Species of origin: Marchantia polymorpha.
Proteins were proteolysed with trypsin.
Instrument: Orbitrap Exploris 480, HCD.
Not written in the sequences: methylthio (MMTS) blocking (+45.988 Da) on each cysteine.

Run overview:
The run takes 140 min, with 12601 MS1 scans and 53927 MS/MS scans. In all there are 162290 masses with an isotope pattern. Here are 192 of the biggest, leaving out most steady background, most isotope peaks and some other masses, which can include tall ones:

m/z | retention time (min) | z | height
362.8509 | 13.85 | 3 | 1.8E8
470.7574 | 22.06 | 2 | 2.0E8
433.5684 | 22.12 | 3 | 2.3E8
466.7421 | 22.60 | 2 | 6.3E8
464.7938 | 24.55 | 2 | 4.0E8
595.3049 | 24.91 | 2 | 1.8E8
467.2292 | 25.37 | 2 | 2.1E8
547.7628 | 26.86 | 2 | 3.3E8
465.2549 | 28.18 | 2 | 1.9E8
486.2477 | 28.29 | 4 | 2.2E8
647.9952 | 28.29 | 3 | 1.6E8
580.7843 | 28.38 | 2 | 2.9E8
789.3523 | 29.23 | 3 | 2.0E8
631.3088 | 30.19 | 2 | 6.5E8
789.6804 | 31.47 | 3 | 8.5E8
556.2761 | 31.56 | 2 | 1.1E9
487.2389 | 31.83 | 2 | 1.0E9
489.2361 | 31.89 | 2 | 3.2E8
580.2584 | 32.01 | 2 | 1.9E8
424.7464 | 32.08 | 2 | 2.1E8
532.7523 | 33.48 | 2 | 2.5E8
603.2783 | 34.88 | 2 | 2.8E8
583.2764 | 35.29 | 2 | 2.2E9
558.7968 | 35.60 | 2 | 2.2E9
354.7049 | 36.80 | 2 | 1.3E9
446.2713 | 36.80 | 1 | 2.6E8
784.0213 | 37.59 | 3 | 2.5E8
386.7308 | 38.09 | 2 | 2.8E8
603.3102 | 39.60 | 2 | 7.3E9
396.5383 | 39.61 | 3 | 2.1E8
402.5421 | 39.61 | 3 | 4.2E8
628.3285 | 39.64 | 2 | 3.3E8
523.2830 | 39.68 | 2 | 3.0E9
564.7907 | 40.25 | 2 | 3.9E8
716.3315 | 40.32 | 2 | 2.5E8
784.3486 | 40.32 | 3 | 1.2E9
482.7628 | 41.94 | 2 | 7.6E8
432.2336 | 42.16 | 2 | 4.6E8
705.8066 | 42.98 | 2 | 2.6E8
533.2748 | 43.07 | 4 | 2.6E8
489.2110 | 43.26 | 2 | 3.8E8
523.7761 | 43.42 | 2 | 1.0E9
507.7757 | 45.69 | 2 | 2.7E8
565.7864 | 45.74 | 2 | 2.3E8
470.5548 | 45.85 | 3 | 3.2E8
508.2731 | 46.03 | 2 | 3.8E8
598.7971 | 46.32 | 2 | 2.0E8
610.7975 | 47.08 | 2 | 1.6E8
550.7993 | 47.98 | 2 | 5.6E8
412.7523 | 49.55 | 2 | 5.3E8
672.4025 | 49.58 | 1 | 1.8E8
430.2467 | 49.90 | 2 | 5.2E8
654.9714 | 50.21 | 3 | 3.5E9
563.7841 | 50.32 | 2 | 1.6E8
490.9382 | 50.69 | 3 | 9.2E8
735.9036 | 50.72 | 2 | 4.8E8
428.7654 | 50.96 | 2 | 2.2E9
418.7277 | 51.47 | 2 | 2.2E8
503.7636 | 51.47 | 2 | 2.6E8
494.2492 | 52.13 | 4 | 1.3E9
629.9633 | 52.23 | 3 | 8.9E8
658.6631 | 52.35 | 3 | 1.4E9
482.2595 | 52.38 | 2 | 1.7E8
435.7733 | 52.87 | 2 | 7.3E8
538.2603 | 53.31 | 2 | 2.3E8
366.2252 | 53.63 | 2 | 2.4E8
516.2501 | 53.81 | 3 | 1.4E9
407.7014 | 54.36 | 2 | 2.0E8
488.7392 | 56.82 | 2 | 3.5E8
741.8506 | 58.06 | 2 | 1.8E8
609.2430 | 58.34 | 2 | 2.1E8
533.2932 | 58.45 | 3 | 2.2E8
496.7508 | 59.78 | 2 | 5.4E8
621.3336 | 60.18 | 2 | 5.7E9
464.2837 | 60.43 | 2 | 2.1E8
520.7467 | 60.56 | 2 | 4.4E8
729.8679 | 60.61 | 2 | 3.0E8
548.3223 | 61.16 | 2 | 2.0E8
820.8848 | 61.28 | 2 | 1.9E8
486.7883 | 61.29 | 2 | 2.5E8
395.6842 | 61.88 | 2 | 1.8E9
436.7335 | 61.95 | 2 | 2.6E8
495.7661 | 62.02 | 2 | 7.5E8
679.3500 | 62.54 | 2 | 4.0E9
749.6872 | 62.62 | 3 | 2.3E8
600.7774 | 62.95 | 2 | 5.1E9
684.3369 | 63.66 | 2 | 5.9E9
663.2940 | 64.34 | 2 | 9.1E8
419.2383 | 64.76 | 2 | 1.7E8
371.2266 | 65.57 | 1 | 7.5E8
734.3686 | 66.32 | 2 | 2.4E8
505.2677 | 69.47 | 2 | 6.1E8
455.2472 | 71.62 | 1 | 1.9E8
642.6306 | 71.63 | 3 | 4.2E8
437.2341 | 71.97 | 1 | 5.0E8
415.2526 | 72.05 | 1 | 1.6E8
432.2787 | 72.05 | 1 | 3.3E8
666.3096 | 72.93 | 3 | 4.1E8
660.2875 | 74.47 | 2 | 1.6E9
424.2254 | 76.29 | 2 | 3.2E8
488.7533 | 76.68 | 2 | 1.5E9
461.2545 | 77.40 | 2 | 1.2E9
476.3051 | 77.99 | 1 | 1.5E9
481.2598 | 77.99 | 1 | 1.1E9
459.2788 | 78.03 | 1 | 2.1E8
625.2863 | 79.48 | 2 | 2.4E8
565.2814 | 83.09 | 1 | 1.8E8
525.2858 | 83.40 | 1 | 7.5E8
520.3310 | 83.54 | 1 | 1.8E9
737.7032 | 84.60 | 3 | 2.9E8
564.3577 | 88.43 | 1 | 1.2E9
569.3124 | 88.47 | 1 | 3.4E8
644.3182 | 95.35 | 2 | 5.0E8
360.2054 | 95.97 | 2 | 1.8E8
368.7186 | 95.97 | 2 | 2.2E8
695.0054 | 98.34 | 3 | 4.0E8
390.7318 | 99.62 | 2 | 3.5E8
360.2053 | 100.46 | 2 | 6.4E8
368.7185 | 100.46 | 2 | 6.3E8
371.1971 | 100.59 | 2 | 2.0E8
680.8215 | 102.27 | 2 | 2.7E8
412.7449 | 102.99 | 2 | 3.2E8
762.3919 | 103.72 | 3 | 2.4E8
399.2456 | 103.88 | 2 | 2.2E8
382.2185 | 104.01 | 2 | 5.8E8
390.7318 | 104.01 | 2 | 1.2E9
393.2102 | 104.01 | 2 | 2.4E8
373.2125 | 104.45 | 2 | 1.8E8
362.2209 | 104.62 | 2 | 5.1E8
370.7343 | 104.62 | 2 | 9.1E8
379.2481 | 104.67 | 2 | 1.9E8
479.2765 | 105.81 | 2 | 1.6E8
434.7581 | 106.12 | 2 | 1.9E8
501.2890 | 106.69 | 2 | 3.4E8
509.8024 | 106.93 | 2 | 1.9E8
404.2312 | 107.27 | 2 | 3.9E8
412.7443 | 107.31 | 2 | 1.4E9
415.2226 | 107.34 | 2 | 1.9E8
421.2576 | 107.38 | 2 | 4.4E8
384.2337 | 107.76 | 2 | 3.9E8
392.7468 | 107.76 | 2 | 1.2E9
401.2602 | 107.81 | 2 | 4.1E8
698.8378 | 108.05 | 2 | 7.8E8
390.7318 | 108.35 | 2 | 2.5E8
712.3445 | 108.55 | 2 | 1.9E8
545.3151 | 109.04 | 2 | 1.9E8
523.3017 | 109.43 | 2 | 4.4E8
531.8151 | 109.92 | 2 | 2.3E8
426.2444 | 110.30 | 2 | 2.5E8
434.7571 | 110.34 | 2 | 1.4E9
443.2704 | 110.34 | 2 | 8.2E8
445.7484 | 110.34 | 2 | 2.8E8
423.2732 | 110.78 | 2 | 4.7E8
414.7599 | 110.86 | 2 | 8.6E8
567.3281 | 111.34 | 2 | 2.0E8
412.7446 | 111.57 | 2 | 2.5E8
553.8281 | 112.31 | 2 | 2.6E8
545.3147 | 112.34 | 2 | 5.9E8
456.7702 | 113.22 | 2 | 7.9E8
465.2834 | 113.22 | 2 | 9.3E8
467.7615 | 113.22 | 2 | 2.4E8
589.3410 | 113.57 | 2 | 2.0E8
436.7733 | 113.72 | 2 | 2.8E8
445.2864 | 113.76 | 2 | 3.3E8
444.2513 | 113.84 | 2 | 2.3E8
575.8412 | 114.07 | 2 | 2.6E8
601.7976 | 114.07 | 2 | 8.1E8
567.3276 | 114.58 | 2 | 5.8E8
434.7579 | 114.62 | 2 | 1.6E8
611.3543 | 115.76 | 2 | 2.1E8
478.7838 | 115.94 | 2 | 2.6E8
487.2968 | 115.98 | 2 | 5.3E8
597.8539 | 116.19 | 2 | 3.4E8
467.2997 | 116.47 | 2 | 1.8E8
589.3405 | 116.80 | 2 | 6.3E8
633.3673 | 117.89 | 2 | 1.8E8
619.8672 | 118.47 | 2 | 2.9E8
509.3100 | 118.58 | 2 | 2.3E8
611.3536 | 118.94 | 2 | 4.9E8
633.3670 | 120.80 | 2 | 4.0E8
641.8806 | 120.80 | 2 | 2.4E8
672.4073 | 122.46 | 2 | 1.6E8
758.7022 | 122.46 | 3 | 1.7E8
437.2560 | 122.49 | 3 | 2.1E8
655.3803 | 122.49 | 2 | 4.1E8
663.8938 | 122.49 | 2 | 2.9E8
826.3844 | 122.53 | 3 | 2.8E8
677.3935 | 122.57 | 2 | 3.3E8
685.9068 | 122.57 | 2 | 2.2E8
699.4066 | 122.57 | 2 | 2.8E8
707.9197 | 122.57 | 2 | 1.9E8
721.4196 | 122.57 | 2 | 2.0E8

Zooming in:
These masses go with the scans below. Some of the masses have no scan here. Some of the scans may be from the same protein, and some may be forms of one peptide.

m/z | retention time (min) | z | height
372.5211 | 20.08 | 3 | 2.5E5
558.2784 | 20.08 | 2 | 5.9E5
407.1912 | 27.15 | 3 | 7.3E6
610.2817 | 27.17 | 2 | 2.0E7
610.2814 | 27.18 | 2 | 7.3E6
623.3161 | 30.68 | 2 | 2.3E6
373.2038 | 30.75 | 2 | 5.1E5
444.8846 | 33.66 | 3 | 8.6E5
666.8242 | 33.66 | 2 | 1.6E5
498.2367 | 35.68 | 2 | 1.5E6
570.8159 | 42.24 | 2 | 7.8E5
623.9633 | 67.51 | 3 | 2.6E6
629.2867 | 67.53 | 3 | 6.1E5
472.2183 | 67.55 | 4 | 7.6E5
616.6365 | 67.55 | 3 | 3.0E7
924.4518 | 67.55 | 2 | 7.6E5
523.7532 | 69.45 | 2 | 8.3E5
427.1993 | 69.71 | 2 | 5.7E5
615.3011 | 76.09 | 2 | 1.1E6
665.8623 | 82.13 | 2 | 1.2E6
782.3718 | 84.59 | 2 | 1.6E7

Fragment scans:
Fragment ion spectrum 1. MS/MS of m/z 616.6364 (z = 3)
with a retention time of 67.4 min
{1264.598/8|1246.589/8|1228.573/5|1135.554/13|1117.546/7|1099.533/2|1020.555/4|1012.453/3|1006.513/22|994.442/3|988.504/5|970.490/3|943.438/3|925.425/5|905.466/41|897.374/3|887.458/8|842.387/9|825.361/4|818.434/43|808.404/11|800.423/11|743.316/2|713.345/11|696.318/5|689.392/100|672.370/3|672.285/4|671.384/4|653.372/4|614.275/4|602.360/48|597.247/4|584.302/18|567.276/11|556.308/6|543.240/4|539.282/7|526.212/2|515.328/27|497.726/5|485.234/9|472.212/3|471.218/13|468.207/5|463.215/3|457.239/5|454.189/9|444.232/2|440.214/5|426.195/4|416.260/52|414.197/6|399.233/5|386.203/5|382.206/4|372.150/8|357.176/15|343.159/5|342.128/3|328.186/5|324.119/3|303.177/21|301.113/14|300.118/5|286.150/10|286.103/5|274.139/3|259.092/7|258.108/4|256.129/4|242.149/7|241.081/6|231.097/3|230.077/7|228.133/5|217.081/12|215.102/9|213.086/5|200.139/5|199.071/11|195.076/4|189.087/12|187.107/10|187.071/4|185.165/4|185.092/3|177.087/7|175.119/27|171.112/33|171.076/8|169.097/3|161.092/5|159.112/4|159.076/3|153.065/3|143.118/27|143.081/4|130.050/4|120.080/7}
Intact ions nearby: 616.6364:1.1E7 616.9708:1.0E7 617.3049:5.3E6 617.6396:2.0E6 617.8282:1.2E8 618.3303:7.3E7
Peptide matches:
1) VAADNIEETSESSVLQR, 99%
From: carbonic anhydrase (AXG93_1865s1160, A0A176WG83)
What each peak is: 143.081 = internal AA, 143.118 = a2, 159.076 = internal AD-CO, 159.112 = internal SV-CO, 161.092 = internal TS-CO, 169.097 = internal SV-H2O, 171.076 = internal TS-H2O, 171.112 = b2, 175.119 = y1, 187.071 = internal AD, 187.107 = internal SV, 189.087 = internal TS, 199.071 = internal SE-H2O, 200.139 = internal NI-CO, 213.086 = internal ET-H2O, 217.081 = internal SE, 228.133 = internal NI, 230.077 = internal DN, 231.097 = internal ET, 241.081 = internal EE-H2O, 242.149 = b3, 256.129 = internal SSV-H2O, 258.108 = internal AAD, 259.092 = internal EE, 274.139 = internal SSV, 286.150 = y2-NH3, 301.113 = internal ADN, 303.177 = y2, 343.159 = internal DNI, 357.176 = b4, 372.150 = internal AADN, 399.233 = y3-NH3, 414.197 = internal ADNI, 416.260 = y3, 444.232 = y8-H2O^2+, 454.189 = b5-NH3, 471.218 = b5, 515.328 = y4, 556.308 = a6, 567.276 = b6-NH3, 584.302 = b6, 602.360 = y5, 671.384 = y6-H2O, 672.370 = y6-NH3, 689.392 = y6, 696.318 = b7-NH3, 713.345 = b7, 800.423 = y7-H2O, 818.434 = y7, 825.361 = b8-NH3, 842.387 = b8, 887.458 = y8-H2O, 905.466 = y8, 925.425 = b9-H2O, 943.438 = b9, 988.504 = y9-H2O, 1006.513 = y9, 1012.453 = b10-H2O, 1117.546 = y10-H2O, 1135.554 = y10, 1246.589 = y11-H2O, 1264.598 = y11

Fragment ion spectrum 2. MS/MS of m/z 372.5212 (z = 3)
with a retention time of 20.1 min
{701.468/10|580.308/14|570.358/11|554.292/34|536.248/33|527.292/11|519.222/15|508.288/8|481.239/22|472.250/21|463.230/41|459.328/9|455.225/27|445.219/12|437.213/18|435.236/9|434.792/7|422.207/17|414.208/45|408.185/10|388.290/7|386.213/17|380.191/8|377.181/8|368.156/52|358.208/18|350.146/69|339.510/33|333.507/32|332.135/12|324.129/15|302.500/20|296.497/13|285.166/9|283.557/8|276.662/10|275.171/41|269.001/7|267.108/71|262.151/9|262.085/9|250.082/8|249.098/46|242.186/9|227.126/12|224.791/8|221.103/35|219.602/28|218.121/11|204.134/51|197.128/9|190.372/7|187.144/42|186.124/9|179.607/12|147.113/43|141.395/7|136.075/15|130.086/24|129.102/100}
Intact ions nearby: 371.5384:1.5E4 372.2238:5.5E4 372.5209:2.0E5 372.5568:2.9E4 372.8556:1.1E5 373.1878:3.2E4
Peptide matches:
1) EHTLVNM[Oxidation]AGK, 99%
From: carbonic anhydrase (AXG93_1865s1160, A0A176WG83)
What each peak is: 129.102 = y1-H2O, 130.086 = y1-NH3, 147.113 = y1, 186.124 = y2-H2O, 204.134 = y2, 249.098 = b2-H2O, 262.085 = internal NM[Oxidation], 267.108 = b2, 275.171 = y3, 350.146 = b3-H2O, 358.208 = y4-CH4SO, 368.156 = b3, 422.207 = y4, 463.230 = b4-H2O, 472.250 = y5-CH4SO, 481.239 = b4, 519.222 = y5-NH3, 536.248 = y5, 580.308 = b5

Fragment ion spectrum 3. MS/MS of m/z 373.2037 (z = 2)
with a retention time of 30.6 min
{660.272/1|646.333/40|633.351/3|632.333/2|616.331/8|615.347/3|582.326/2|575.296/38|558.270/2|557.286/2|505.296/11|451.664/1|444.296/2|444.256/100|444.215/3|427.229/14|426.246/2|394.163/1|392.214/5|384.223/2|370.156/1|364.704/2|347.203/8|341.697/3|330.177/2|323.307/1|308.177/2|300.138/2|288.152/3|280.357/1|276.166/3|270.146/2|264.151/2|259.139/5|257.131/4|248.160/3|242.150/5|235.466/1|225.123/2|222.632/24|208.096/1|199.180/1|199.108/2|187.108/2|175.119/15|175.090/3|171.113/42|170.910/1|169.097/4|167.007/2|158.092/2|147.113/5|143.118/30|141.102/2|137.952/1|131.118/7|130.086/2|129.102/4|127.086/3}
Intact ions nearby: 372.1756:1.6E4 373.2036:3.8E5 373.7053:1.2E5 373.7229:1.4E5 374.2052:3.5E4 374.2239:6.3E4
Peptide matches:
1) VAMPATR, 99%
From: Ketol-acid reductoisomerase, chloroplastic (Mp_1g12950, A0AAF6APK1)
What each peak is: 141.102 = internal PA-CO, 143.118 = a2, 158.092 = y1-NH3, 169.097 = internal PA, 171.113 = b2, 175.119 = y1, 222.632 = y4^2+, 259.139 = y2-NH3, 270.146 = internal PAT, 276.166 = y2, 288.152 = y5^2+, 300.138 = internal AMP, 330.177 = y3-NH3, 347.203 = y3, 426.246 = y4-H2O, 427.229 = y4-NH3, 444.256 = y4, 557.286 = y5-H2O, 558.270 = y5-NH3, 575.296 = y5, 646.333 = y6

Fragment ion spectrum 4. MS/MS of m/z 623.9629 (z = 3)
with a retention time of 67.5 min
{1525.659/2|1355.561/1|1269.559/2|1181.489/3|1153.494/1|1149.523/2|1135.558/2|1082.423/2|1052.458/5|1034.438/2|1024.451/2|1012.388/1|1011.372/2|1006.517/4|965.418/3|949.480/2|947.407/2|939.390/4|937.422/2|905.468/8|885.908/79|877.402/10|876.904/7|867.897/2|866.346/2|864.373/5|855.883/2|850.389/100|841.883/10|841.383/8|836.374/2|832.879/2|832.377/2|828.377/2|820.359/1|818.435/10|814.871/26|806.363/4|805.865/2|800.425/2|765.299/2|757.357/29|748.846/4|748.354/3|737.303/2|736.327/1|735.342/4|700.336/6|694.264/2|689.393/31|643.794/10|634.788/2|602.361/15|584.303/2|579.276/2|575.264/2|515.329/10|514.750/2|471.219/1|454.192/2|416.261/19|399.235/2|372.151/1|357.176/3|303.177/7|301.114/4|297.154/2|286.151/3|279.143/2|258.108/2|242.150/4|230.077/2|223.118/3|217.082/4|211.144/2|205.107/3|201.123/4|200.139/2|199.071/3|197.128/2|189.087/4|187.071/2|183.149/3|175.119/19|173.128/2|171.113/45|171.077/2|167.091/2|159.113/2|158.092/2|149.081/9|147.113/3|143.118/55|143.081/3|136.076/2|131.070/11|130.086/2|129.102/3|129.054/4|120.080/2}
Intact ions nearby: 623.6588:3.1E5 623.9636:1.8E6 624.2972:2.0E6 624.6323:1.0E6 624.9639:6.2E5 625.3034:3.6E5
Against scan 1, this peptide measures about 21.98 Da heavier. The peaks in common include that scan's y3, y4, y5, y6, y7, y8, y9 and y10. Moved by the same mass: that scan's b8 to 864.373, b9 to 965.418.
Peptide matches:
1) VAADNIEETSESSVLQR plus a sodium ion in place of a proton (+21.982 Da), site not determined, 90%
From: carbonic anhydrase (AXG93_1865s1160, A0A176WG83)
What each peak is: 143.081 = internal AA, 143.118 = a2, 158.092 = y1-NH3, 171.077 = internal TS-H2O, 171.113 = b2, 175.119 = y1, 187.071 = internal AD, 189.087 = internal TS, 199.071 = internal SE-H2O, 217.082 = internal SE, 230.077 = internal DN, 242.150 = b3, 258.108 = internal AAD, 286.151 = y2-NH3, 301.114 = internal ADN, 303.177 = y2, 357.176 = b4, 372.151 = internal AADN, 399.235 = y3-NH3, 416.261 = y3, 454.192 = b5-NH3, 471.219 = b5, 515.329 = y4, 584.303 = b6, 602.361 = y5, 634.788 = y11-H2O^2+, 643.794 = y11^2+, 689.393 = y6, 700.336 = y12^2+, 748.354 = y13-H2O^2+, 748.846 = y13-NH3^2+, 757.357 = y13^2+, 800.425 = y7-H2O, 805.865 = y14-H2O^2+, 806.363 = y14-NH3^2+, 814.871 = y14^2+, 818.435 = y7, 836.374 = a8, 841.383 = y15-H2O^2+, 841.883 = y15-NH3^2+, 850.389 = y15^2+, 864.373 = b8, 876.904 = y16-H2O^2+, 877.402 = y16-NH3^2+, 885.908 = y16^2+, 905.468 = y8, 937.422 = a9, 947.407 = b9-H2O, 965.418 = b9, 1006.517 = y9, 1024.451 = a10, 1034.438 = b10-H2O, 1052.458 = b10, 1135.558 = y10, 1153.494 = a11, 1181.489 = b11, 1269.559 = y11-NH3, 1355.561 = b13

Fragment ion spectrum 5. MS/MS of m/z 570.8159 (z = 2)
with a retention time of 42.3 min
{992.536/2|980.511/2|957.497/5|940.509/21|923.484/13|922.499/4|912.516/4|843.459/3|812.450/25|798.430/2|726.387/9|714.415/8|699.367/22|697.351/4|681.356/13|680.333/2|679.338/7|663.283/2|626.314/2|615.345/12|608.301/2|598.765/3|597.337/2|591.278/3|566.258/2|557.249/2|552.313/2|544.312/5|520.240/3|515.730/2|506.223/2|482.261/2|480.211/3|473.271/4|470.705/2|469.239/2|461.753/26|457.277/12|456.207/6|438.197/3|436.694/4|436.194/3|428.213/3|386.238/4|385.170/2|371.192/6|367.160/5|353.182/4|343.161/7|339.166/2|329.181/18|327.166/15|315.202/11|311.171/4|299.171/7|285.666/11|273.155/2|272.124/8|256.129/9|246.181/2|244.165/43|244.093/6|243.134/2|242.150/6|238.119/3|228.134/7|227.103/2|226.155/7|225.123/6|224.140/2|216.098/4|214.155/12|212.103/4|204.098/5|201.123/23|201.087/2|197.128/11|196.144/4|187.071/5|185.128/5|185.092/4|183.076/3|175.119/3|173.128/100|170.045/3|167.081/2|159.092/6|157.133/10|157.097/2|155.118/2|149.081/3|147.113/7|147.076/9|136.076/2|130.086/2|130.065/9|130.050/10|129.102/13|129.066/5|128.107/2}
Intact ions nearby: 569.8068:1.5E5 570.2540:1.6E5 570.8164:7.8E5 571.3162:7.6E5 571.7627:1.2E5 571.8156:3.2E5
Peptide matches:
1) TVQIEPSAAPK, 99%
From: Synergin gamma C-terminal domain-containing protein (Mp_4g10430, A0AAF6B8G2)
What each peak is: 129.102 = y1-H2O, 130.086 = y1-NH3, 147.113 = y1, 157.097 = internal PS-CO, 167.081 = internal PS-H2O, 173.128 = a2, 185.092 = internal PS, 201.123 = b2, 214.155 = internal QI-CO, 225.123 = internal IE-H2O, 226.155 = y2-H2O, 227.103 = internal EP, 228.134 = y5-H2O^2+, 238.119 = internal PSA-H2O, 242.150 = internal QI, 243.134 = internal IE, 244.165 = y2, 256.129 = internal PSA, 285.666 = y6^2+, 311.171 = b3-H2O, 315.202 = y3, 327.166 = internal PSAA, 329.181 = b3, 353.182 = internal QIE-H2O, 371.192 = internal QIE, 385.170 = internal EPSA, 386.238 = y4, 461.753 = y9-H2O^2+, 473.271 = y5, 552.313 = y6-H2O, 681.356 = y7-H2O, 699.367 = y7, 812.450 = y8, 922.499 = y9-H2O, 923.484 = y9-NH3, 940.509 = y9
Apparently also in the isolation window: ALNEVASPNVK, 2+, precursor 571.31. Ions: 185.128 = b2, 246.181 = y2, 299.171 = b3, 428.213 = b4, 457.277 = y4, 544.312 = y5, 615.345 = y6, 714.415 = y7, 843.459 = y8, 957.497 = y9

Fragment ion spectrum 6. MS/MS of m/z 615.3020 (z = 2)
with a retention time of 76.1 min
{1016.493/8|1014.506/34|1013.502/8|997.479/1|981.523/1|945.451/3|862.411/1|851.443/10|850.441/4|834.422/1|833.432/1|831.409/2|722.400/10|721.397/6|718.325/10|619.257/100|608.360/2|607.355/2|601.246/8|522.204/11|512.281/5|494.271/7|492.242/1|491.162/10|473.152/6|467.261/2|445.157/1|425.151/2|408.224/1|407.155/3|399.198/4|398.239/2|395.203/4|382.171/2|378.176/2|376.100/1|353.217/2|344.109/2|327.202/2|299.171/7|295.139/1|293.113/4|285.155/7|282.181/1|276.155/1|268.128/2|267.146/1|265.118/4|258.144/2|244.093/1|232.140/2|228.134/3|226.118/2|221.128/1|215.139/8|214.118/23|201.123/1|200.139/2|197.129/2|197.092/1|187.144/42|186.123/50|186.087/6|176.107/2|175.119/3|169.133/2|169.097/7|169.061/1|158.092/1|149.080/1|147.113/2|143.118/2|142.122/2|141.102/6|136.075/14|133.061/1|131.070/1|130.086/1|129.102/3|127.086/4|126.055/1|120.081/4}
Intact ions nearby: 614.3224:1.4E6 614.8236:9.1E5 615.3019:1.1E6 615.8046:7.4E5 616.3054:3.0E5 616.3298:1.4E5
Peptide matches:
1) NVANLVPPCEK, 99%
From: carbonic anhydrase (AXG93_1865s1160, A0A176WG83)
What each peak is: 129.102 = y1-H2O, 130.086 = y1-NH3, 147.113 = y1, 158.092 = internal AN-CO, 169.133 = internal VP-CO, 186.087 = internal AN, 186.123 = a2, 197.092 = b2-NH3, 197.129 = internal VP, 200.139 = internal NL-CO, 214.118 = b2, 228.134 = internal NL, 258.144 = y2-H2O, 267.146 = b3-H2O, 268.128 = b3-NH3, 276.155 = y2, 285.155 = b3, 299.171 = internal ANL, 327.202 = internal NLV, 344.109 = internal PPC, 376.100 = internal PCE, 382.171 = b4-NH3, 398.239 = internal VANL, 399.198 = b4, 425.151 = y3, 473.152 = internal PPCE, 494.271 = b5-H2O, 512.281 = b5, 522.204 = y4, 601.246 = y5-H2O, 619.257 = y5, 718.325 = y6, 831.409 = y7, 945.451 = y8, 1016.493 = y9

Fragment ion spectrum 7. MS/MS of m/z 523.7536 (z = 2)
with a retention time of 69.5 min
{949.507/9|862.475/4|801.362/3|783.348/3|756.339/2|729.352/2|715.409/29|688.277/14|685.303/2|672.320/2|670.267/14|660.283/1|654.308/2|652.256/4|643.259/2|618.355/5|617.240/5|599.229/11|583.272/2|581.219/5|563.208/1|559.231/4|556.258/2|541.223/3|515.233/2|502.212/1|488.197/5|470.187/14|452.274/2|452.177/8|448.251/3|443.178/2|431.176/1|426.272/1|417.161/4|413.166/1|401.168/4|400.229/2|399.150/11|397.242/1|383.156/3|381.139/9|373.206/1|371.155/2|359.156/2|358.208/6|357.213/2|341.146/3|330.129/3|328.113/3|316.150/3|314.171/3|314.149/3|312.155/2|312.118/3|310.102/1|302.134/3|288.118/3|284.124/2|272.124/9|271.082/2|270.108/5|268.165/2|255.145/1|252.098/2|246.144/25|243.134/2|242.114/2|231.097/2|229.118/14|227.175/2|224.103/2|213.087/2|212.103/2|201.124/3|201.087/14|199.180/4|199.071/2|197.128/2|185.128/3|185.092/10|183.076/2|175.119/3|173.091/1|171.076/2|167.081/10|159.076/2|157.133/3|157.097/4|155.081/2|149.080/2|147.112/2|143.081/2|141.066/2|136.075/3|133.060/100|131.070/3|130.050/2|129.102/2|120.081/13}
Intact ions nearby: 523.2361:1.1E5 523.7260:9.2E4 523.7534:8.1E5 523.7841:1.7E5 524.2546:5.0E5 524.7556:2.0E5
Peptide matches:
1) EGTEAEAILN, 98%
From: NAD-dependent epimerase/dehydratase domain-containing protein (AXG93_3822s1230, A0A176WJZ0)
What each peak is: 133.060 = y1, 157.133 = internal AI-CO, 159.076 = a2, 173.091 = internal EA-CO, 183.076 = internal EA-H2O, 185.128 = internal AI, 199.180 = internal IL-CO, 201.087 = internal EA, 213.087 = internal TE-H2O, 227.175 = internal IL, 229.118 = y2-NH3, 231.097 = internal TE, 246.144 = y2, 270.108 = b3-H2O, 272.124 = internal AEA, 284.124 = internal TEA-H2O, 288.118 = b3, 302.134 = internal TEA, 312.118 = internal EAE-H2O, 314.171 = internal EAI, 330.129 = internal EAE, 359.156 = internal GTEA, 399.150 = b4-H2O, 401.168 = internal EAEA, 417.161 = b4, 431.176 = internal TEAE, 470.187 = b5-H2O, 488.197 = b5, 599.229 = b6-H2O, 617.240 = b6, 660.283 = a7, 670.267 = b7-H2O, 688.277 = b7, 783.348 = b8-H2O, 801.362 = b8

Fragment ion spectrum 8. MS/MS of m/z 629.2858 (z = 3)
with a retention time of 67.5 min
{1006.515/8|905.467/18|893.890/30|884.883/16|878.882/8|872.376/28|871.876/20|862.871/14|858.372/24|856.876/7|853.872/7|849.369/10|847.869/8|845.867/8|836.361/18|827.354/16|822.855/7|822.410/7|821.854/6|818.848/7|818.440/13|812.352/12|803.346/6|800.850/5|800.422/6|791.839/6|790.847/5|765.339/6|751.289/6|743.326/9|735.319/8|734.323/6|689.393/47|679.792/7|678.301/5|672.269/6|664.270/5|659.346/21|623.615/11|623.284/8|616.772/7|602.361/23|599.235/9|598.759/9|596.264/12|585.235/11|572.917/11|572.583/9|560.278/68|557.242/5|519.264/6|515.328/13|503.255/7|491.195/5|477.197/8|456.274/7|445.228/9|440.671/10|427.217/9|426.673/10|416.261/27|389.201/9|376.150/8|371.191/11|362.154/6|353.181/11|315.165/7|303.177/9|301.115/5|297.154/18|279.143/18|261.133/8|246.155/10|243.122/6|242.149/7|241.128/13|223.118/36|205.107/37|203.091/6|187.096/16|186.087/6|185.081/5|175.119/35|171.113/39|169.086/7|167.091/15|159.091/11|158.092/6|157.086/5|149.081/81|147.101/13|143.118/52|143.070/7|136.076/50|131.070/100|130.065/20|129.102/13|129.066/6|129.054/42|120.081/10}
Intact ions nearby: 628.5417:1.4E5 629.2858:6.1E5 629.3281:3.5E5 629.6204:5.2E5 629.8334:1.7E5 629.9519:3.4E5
Relative to scan 1, this peptide measures about 37.95 Da heavier. Shared peaks include scan 1's y2, y3, y4, y5, y6, y7, y8 and y9. Shifted by that mass: that scan's b7 to 751.289.
Peptide matches:
1) VAADNIEETSESSVLQR + a calcium ion in place of two protons (+37.947 Da) (site open), 90%
From: carbonic anhydrase (AXG93_1865s1160, A0A176WG83)
What each peak is: 143.118 = a2, 158.092 = y1-NH3, 171.113 = b2, 175.119 = y1, 242.149 = b3, 301.115 = internal ADN, 303.177 = y2, 416.261 = y3, 515.328 = y4, 572.583 = y15^3+, 572.917 = y15^3+ M+1, 596.264 = y16^3+, 602.361 = y5, 623.284 = prec-H2O^3+, 623.615 = prec-NH3^3+, 689.393 = y6, 751.289 = b7, 765.339 = y13^2+, 800.422 = y7-H2O, 818.440 = y7, 822.855 = y14^2+, 849.369 = y15-H2O^2+, 858.372 = y15^2+, 884.883 = y16-H2O^2+, 893.890 = y16^2+, 905.467 = y8, 1006.515 = y9

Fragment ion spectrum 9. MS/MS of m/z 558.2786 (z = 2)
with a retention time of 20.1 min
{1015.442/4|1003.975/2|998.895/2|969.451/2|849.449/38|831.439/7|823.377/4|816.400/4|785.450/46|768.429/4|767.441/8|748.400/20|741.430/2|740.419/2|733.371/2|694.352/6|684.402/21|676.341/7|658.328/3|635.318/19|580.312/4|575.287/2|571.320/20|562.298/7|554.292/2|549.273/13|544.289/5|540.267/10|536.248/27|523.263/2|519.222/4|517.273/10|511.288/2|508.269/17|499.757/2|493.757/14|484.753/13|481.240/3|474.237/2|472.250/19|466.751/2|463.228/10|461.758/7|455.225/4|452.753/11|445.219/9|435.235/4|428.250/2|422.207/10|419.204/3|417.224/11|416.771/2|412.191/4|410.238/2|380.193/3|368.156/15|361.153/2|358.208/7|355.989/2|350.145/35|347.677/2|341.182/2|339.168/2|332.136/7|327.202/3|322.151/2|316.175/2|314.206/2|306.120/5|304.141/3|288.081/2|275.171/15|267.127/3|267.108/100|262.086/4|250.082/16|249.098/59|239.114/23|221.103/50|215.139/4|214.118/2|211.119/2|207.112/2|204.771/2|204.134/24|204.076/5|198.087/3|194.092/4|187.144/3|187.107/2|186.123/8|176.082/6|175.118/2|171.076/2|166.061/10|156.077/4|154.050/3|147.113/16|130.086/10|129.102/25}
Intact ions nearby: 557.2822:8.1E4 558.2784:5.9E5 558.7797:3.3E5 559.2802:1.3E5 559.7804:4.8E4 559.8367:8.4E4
The same neutral mass as scan 2, at another charge and at about the same time. Shared peaks include that scan's b3, b4, b5, y1, y2, y3, y4 and y5.
Peptide matches:
1) EHTLVNM[Oxidation]AGK, 99%
From: carbonic anhydrase (AXG93_1865s1160, A0A176WG83)
What each peak is: 129.102 = y1-H2O, 130.086 = y1-NH3, 147.113 = y1, 186.123 = y2-H2O, 187.107 = y2-NH3, 187.144 = internal TL-CO, 204.134 = y2, 214.118 = internal VN, 215.139 = internal TL, 239.114 = a2, 249.098 = b2-H2O, 262.086 = internal NM[Oxidation], 267.108 = b2, 275.171 = y3, 314.206 = internal TLV, 327.202 = internal LVN, 339.168 = b6-NH3^2+, 347.677 = b6^2+, 350.145 = b3-H2O, 358.208 = y4-CH4SO, 361.153 = internal VNM[Oxidation], 368.156 = b3, 412.191 = b7-H2O^2+, 422.207 = y4, 428.250 = internal TLVN, 461.758 = y9-CH4SO^2+, 463.228 = b4-H2O, 472.250 = y5-CH4SO, 474.237 = internal LVNM[Oxidation], 481.240 = b4, 484.753 = y9-H2O^2+, 493.757 = y9^2+, 519.222 = y5-NH3, 536.248 = y5, 549.273 = prec-H2O^2+, 562.298 = b5-H2O, 571.320 = y6-CH4SO, 580.312 = b5, 635.318 = y6, 676.341 = b6-H2O, 684.402 = y7-CH4SO, 694.352 = b6, 748.400 = y7, 785.450 = y8-CH4SO, 823.377 = b7-H2O, 831.439 = y8-H2O, 849.449 = y8, 969.451 = b9

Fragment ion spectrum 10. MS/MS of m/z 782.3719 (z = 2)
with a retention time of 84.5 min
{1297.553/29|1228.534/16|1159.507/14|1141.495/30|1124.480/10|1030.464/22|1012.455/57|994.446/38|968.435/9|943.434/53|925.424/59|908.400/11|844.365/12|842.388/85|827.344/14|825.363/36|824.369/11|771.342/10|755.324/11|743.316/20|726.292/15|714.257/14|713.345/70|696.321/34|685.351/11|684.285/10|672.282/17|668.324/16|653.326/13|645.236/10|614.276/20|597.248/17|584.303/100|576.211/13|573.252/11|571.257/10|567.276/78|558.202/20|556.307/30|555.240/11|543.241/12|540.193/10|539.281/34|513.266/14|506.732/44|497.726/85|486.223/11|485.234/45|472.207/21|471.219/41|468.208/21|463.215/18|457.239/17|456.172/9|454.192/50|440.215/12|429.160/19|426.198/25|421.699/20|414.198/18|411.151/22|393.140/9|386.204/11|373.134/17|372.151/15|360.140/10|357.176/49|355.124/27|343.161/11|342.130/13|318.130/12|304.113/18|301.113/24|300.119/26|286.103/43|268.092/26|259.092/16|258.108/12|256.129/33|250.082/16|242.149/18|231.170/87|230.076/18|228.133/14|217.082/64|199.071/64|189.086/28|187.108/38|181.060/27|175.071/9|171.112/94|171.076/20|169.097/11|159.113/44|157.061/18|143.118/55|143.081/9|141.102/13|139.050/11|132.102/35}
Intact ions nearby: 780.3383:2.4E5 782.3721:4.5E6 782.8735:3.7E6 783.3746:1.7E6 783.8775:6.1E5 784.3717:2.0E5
Relative to scan 1, the neutral mass is about 284.16 Da lighter. Shared peaks include scan 1's b2, b3, b4, b5, b6, b7, b8 and b9. Shifted by that mass: that scan's y3 to 132.102 (y1 here), y4 to 231.170 (y2 here).
Peptide matches:
1) VAADNIEETSESSVL, 99%
From: carbonic anhydrase (AXG93_1865s1160, A0A176WG83)
What each peak is: 132.102 = y1, 143.081 = internal AA, 143.118 = a2, 157.061 = internal SS-H2O, 159.113 = internal SV-CO, 169.097 = internal SV-H2O, 171.076 = internal TS-H2O, 171.112 = b2, 175.071 = internal SS, 187.108 = internal SV, 189.086 = internal TS, 199.071 = internal SE-H2O, 217.082 = internal SE, 228.133 = internal NI, 230.076 = internal DN, 231.170 = y2, 242.149 = b3, 258.108 = internal AAD, 259.092 = internal EE, 286.103 = internal SES-H2O, 300.119 = internal ETS-H2O, 301.113 = internal ADN, 304.113 = internal SES, 318.130 = internal ETS, 342.130 = internal EET-H2O, 343.161 = internal DNI, 357.176 = b4, 360.140 = internal EET, 372.151 = internal AADN, 414.198 = internal ADNI, 454.192 = b5-NH3, 471.219 = b5, 472.207 = internal DNIE, 556.307 = a6, 567.276 = b6-NH3, 584.303 = b6, 685.351 = a7, 696.321 = b7-NH3, 713.345 = b7, 824.369 = b8-H2O, 825.363 = b8-NH3, 842.388 = b8, 925.424 = b9-H2O, 943.434 = b9, 1012.455 = b10-H2O, 1030.464 = b10, 1141.495 = b11-H2O, 1159.507 = b11, 1228.534 = b12-H2O

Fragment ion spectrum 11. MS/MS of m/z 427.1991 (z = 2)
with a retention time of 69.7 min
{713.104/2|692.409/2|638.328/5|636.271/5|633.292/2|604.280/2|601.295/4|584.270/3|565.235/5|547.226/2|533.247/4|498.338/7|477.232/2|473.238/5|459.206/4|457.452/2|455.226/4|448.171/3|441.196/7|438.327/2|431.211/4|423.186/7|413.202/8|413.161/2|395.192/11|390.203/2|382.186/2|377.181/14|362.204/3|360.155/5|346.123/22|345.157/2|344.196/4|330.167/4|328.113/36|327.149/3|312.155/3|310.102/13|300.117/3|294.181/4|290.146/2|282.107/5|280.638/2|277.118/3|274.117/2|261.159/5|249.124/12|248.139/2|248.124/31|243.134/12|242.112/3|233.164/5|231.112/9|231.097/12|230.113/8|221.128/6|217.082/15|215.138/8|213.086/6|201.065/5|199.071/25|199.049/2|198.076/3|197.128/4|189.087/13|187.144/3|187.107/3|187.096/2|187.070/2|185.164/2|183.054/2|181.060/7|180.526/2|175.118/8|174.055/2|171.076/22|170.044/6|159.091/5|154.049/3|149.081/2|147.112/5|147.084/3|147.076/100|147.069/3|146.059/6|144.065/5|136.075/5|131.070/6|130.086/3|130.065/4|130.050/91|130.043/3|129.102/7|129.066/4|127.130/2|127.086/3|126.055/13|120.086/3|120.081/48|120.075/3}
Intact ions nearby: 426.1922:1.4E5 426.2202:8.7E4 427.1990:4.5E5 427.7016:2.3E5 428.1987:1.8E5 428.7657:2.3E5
Peptide matches:
1) ESELFTQ, 95%
From: carbonic anhydrase (AXG93_1865s1160, A0A176WG83)
What each peak is: 120.081 = imm. F, 129.066 = y1-H2O, 130.050 = y1-NH3, 147.076 = y1, 189.087 = a2, 199.071 = b2-H2O, 215.138 = internal EL-CO, 217.082 = b2, 221.128 = internal FT-CO, 230.113 = y2-H2O, 231.097 = y2-NH3, 231.112 = internal FT-H2O, 233.164 = internal LF-CO, 243.134 = internal EL, 248.124 = y2, 249.124 = internal FT, 261.159 = internal LF, 312.155 = internal SEL-H2O, 328.113 = b3-H2O, 330.167 = internal SEL, 344.196 = internal LFT-H2O, 346.123 = b3, 362.204 = internal LFT, 377.181 = y3-H2O, 390.203 = internal ELF, 395.192 = y3, 431.211 = a4, 441.196 = b4-H2O, 459.206 = b4, 477.232 = internal SELF

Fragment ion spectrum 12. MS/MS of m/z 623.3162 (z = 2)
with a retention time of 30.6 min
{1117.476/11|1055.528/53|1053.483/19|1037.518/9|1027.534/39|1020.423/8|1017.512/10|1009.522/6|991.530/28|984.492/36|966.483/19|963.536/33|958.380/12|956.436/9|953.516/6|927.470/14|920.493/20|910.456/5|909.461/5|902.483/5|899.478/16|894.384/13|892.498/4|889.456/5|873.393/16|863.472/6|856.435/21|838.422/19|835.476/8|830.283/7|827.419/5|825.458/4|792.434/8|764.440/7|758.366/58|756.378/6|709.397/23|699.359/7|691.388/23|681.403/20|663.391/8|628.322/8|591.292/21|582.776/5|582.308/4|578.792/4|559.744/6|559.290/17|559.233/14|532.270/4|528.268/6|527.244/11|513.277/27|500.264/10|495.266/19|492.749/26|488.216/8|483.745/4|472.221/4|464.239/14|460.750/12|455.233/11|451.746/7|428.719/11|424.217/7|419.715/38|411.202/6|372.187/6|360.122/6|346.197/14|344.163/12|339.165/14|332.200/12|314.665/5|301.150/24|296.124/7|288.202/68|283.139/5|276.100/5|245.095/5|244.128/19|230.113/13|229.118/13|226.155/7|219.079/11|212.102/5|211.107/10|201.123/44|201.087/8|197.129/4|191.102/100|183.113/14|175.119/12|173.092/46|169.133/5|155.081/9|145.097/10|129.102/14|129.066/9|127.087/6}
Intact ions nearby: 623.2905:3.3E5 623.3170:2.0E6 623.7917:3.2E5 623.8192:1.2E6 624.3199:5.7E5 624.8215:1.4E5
Peptide matches:
1) EVQRPVM[Oxidation]AGATA, 99%
From: carbonic anhydrase (AXG93_1865s1160, A0A176WG83)
What each peak is: 129.066 = internal AG, 169.133 = internal PV-CO, 173.092 = y2-H2O, 191.102 = y2, 197.129 = internal PV, 201.123 = a2, 211.107 = b2-H2O, 212.102 = internal GAT-H2O, 219.079 = internal M[Oxidation]A, 229.118 = b2, 230.113 = internal GAT, 244.128 = y3-H2O, 276.100 = internal M[Oxidation]AG, 301.150 = y4-H2O, 339.165 = b3-H2O, 344.163 = internal PVM[Oxidation], 346.197 = b6-H2O^2+, 372.187 = y5-H2O, 419.715 = b7-H2O^2+, 428.719 = b7^2+, 455.233 = b8-H2O^2+, 464.239 = b8^2+, 472.221 = internal PVM[Oxidation]AG, 483.745 = b9-H2O^2+, 492.749 = b9^2+, 495.266 = b4-H2O, 500.264 = internal RPVM[Oxidation], 513.277 = b4, 528.268 = b10^2+, 578.792 = b11^2+, 681.403 = a6, 691.388 = b6-H2O, 709.397 = b6, 792.434 = b7-CH4SO, 825.458 = y9-CH4SO, 838.422 = b7-H2O, 856.435 = b7, 863.472 = b8-CH4SO, 889.456 = y9, 899.478 = a8, 909.461 = b8-H2O, 920.493 = b9-CH4SO, 927.470 = b8, 953.516 = y10-CH4SO, 966.483 = b9-H2O, 984.492 = b9, 991.530 = b10-CH4SO, 1017.512 = y10, 1027.534 = a10, 1037.518 = b10-H2O, 1055.528 = b10

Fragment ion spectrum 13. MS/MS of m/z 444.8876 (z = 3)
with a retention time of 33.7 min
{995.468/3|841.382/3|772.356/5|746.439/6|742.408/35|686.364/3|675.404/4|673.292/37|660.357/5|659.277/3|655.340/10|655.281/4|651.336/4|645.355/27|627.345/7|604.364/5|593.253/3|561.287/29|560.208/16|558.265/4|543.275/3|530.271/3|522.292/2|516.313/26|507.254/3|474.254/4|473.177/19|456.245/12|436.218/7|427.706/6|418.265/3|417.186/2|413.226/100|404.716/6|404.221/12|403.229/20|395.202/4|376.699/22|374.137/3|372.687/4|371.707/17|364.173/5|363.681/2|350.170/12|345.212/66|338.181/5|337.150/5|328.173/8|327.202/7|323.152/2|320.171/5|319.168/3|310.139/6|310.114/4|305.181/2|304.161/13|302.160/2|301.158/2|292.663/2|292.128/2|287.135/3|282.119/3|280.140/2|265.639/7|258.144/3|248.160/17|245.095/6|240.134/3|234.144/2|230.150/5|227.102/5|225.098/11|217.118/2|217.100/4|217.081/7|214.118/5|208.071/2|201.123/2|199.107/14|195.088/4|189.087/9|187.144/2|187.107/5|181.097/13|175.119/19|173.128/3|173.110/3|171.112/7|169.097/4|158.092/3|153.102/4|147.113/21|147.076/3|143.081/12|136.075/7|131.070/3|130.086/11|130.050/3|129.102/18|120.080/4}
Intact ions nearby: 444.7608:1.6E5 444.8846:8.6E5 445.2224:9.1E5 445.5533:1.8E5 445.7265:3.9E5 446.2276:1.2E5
Peptide matches:
1) LSHGYDVSEPTK, 90%
From: carbonic anhydrase (AXG93_1865s1160, A0A176WG83)
What each peak is: 129.102 = y1-H2O, 130.086 = y1-NH3, 136.075 = imm. Y, 147.113 = y1, 173.110 = y3^2+, 173.128 = a2, 201.123 = b2, 230.150 = y2-H2O, 248.160 = y2, 282.119 = internal SHG, 320.171 = b3-H2O, 327.202 = y3-H2O, 337.150 = b6^2+, 338.181 = b3, 345.212 = y3, 395.202 = b4, 456.245 = y4-H2O, 473.177 = internal HGYD, 474.254 = y4, 530.271 = a5, 543.275 = y5-H2O, 558.265 = b5, 561.287 = y5, 655.281 = b6-H2O, 660.357 = y6, 673.292 = b6, 772.356 = b7, 841.382 = b8-H2O, 995.468 = y9

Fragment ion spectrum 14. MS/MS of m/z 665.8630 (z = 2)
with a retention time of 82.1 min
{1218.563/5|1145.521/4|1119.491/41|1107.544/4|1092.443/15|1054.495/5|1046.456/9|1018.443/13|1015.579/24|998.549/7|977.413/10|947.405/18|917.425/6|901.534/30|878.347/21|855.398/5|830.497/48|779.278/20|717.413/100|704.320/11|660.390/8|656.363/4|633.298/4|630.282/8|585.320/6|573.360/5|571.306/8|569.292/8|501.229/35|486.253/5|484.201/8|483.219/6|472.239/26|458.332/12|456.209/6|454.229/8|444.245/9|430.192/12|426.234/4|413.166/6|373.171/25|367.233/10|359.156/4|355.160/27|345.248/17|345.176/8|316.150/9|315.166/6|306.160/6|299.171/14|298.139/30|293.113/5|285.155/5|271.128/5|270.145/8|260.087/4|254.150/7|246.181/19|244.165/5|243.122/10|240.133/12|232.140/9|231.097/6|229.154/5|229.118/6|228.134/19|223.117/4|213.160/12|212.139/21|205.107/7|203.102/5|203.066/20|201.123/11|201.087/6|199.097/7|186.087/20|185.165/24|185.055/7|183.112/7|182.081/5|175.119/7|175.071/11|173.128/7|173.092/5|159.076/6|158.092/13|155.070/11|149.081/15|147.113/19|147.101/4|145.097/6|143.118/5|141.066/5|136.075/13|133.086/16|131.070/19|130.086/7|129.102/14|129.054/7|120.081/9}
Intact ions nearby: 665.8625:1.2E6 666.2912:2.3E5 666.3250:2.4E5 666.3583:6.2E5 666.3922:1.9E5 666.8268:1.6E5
Peptide matches:
1) DSLNAIGSDIVVK, 99%
From: Ketol-acid reductoisomerase, chloroplastic (Mp_1g12950, A0AAF6APK1)
What each peak is: 129.102 = y1-H2O, 130.086 = y1-NH3, 147.113 = y1, 175.071 = a2, 185.055 = b2-H2O, 203.066 = b2, 229.154 = y2-NH3, 246.181 = y2, 260.087 = internal GSD, 298.139 = b3-H2O, 299.171 = internal LNA, 315.166 = internal SLN, 316.150 = b3, 345.248 = y3, 373.171 = internal IGSD, 413.166 = b4-NH3, 430.192 = b4, 458.332 = y4, 483.219 = b5-H2O, 484.201 = b5-NH3, 501.229 = b5, 573.360 = y5, 660.390 = y6, 717.413 = y7, 830.497 = y8, 901.534 = y9, 998.549 = y10-NH3, 1015.579 = y10

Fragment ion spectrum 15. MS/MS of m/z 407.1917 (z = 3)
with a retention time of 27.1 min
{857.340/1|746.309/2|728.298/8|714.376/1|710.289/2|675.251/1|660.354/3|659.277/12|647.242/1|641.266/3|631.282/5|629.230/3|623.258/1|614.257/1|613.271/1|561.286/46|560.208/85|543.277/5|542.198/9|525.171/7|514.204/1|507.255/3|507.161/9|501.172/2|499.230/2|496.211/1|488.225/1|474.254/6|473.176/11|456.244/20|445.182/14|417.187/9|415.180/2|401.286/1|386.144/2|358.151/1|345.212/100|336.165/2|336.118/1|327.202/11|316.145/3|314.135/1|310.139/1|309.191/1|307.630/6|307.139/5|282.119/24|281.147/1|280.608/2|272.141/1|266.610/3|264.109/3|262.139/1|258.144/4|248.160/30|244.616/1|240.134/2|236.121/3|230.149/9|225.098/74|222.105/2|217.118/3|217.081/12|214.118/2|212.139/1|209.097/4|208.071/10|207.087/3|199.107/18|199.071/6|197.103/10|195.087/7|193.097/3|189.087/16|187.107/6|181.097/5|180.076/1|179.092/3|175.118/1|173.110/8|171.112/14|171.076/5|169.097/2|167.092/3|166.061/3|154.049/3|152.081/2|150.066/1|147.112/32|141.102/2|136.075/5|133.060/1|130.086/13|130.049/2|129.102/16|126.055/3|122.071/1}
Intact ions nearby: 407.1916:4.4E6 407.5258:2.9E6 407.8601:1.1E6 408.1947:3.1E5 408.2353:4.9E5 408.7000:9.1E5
Compared with scan 13, the neutral mass is about 113.09 Da lighter. The peaks in common include scan 13's y1, y2, y3, y3^2+, y4, y5 and y6. Shifted by that mass, divided by the ion's charge: scan 13's b3 to 225.098 (b2 here), b4 to 282.119 (b3 here), b5 to 445.182 (b4 here), b6 to 560.208 (b5 here), b6^2+ to 280.608 (b5^2+ here).
Peptide matches:
1) SHGYDVSEPTK, 99%
From: carbonic anhydrase (AXG93_1865s1160, A0A176WG83)
What each peak is: 129.102 = y1-H2O, 130.086 = y1-NH3, 136.075 = imm. Y, 147.112 = y1, 167.092 = internal HG-CO, 169.097 = internal VS-H2O, 171.112 = internal PT-CO, 173.110 = y3^2+, 181.097 = internal PT-H2O, 187.107 = internal VS, 189.087 = internal SE-CO, 195.087 = internal HG, 197.103 = a2, 199.071 = internal SE-H2O, 199.107 = internal PT, 207.087 = b2-H2O, 217.081 = internal SE, 225.098 = b2, 230.149 = y2-H2O, 248.160 = y2, 264.109 = b3-H2O, 272.141 = y5-H2O^2+, 280.608 = b5^2+, 281.147 = y5^2+, 282.119 = b3, 314.135 = internal SEP, 327.202 = y3-H2O, 336.118 = internal GYD, 345.212 = y3, 358.151 = internal HGY, 415.180 = internal SEPT, 417.187 = a4, 445.182 = b4, 456.244 = y4-H2O, 473.176 = internal HGYD, 474.254 = y4, 542.198 = b5-H2O, 543.277 = y5-H2O, 560.208 = b5, 561.286 = y5, 631.282 = a6, 641.266 = b6-H2O, 659.277 = b6, 660.354 = y6, 728.298 = b7-H2O, 746.309 = b7, 857.340 = b8-H2O

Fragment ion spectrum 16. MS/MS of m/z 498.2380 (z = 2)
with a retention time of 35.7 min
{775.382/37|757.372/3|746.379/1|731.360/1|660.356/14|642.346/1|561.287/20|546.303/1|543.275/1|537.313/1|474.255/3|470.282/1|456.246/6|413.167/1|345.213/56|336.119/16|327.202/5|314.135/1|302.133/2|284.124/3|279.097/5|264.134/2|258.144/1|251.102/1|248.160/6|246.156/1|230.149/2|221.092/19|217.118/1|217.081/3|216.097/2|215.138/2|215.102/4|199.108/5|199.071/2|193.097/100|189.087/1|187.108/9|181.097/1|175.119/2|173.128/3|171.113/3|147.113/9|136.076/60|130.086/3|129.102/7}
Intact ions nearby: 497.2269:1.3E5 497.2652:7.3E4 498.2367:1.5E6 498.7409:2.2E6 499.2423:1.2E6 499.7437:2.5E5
Relative to scan 15, the neutral mass is about 224.09 Da lighter. Shared peaks include scan 15's y1, y2, y3, y4, y5 and y6. Moved by the same mass: that scan's b4 to 221.092 (b2 here), b5 to 336.119 (b3 here).
Peptide matches:
1) GYDVSEPTK, 99%
From: carbonic anhydrase (AXG93_1865s1160, A0A176WG83)
What each peak is: 129.102 = y1-H2O, 130.086 = y1-NH3, 136.076 = imm. Y, 147.113 = y1, 171.113 = internal PT-CO, 181.097 = internal PT-H2O, 187.108 = internal VS, 189.087 = internal SE-CO, 193.097 = a2, 199.071 = internal SE-H2O, 199.108 = internal PT, 215.102 = internal DV, 217.081 = internal SE, 221.092 = b2, 230.149 = y2-H2O, 248.160 = y2, 251.102 = internal YD-CO, 279.097 = internal YD, 284.124 = internal DVS-H2O, 302.133 = internal DVS, 314.135 = internal SEP, 327.202 = y3-H2O, 336.119 = b3, 345.213 = y3, 456.246 = y4-H2O, 474.255 = y4, 543.275 = y5-H2O, 561.287 = y5, 642.346 = y6-H2O, 660.356 = y6, 757.372 = y7-H2O, 775.382 = y7

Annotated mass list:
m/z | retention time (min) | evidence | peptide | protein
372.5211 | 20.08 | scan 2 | EHTLVNM[Oxidation]AGK | carbonic anhydrase (A0A176WG83)
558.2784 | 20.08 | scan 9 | EHTLVNM[Oxidation]AGK | carbonic anhydrase (A0A176WG83)
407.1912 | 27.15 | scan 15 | SHGYDVSEPTK | carbonic anhydrase (A0A176WG83)
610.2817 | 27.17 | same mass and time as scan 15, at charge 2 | SHGYDVSEPTK | carbonic anhydrase (A0A176WG83)
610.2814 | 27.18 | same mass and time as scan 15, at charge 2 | SHGYDVSEPTK | carbonic anhydrase (A0A176WG83)
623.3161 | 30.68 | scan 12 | EVQRPVM[Oxidation]AGATA | carbonic anhydrase (A0A176WG83)
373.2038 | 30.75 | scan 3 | VAMPATR | Ketol-acid reductoisomerase, chloroplastic (A0AAF6APK1)
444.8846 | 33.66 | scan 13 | LSHGYDVSEPTK | carbonic anhydrase (A0A176WG83)
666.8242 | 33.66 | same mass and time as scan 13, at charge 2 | LSHGYDVSEPTK | carbonic anhydrase (A0A176WG83)
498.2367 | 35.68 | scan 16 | GYDVSEPTK | carbonic anhydrase (A0A176WG83)
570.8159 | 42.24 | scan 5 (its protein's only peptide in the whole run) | TVQIEPSAAPK | Synergin gamma C-terminal domain-containing protein (A0AAF6B8G2) (rests on one peptide)
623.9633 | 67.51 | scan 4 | VAADNIEETSESSVLQR plus a sodium ion in place of a proton (+21.982 Da), site not determined | carbonic anhydrase (A0A176WG83)
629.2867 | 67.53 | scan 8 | VAADNIEETSESSVLQR with a calcium ion in place of two protons (+37.947 Da); the site is not settled | carbonic anhydrase (A0A176WG83)
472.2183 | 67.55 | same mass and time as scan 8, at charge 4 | VAADNIEETSESSVLQR, carrying a calcium ion in place of two protons (+37.947 Da) at an undetermined site | carbonic anhydrase (A0A176WG83)
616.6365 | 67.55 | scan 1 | VAADNIEETSESSVLQR | carbonic anhydrase (A0A176WG83)
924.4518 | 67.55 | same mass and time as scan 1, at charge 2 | VAADNIEETSESSVLQR | carbonic anhydrase (A0A176WG83)
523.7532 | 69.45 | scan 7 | EGTEAEAILN | NAD-dependent epimerase/dehydratase domain-containing protein (A0A176WJZ0)
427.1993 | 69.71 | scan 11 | ESELFTQ | carbonic anhydrase (A0A176WG83)
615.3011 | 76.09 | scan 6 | NVANLVPPCEK | carbonic anhydrase (A0A176WG83)
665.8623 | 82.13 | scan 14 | DSLNAIGSDIVVK | Ketol-acid reductoisomerase, chloroplastic (A0AAF6APK1)
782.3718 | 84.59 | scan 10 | VAADNIEETSESSVL | carbonic anhydrase (A0A176WG83)

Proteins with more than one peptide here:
- Scans 1, 2, 4, 6, 8, 9, 10, 11, 12, 13, 15 and 16: 9 peptides of carbonic anhydrase (AXG93_1865s1160, A0A176WG83). These scans cover residues 120-148, 164-170, 207-217, 280-289 and 343-354 of its 354 residues.
- Scans 3 and 14: 2 peptides of Ketol-acid reductoisomerase, chloroplastic (Mp_1g12950, A0AAF6APK1). These scans cover residues 77-83 and 147-159 of its 595 residues.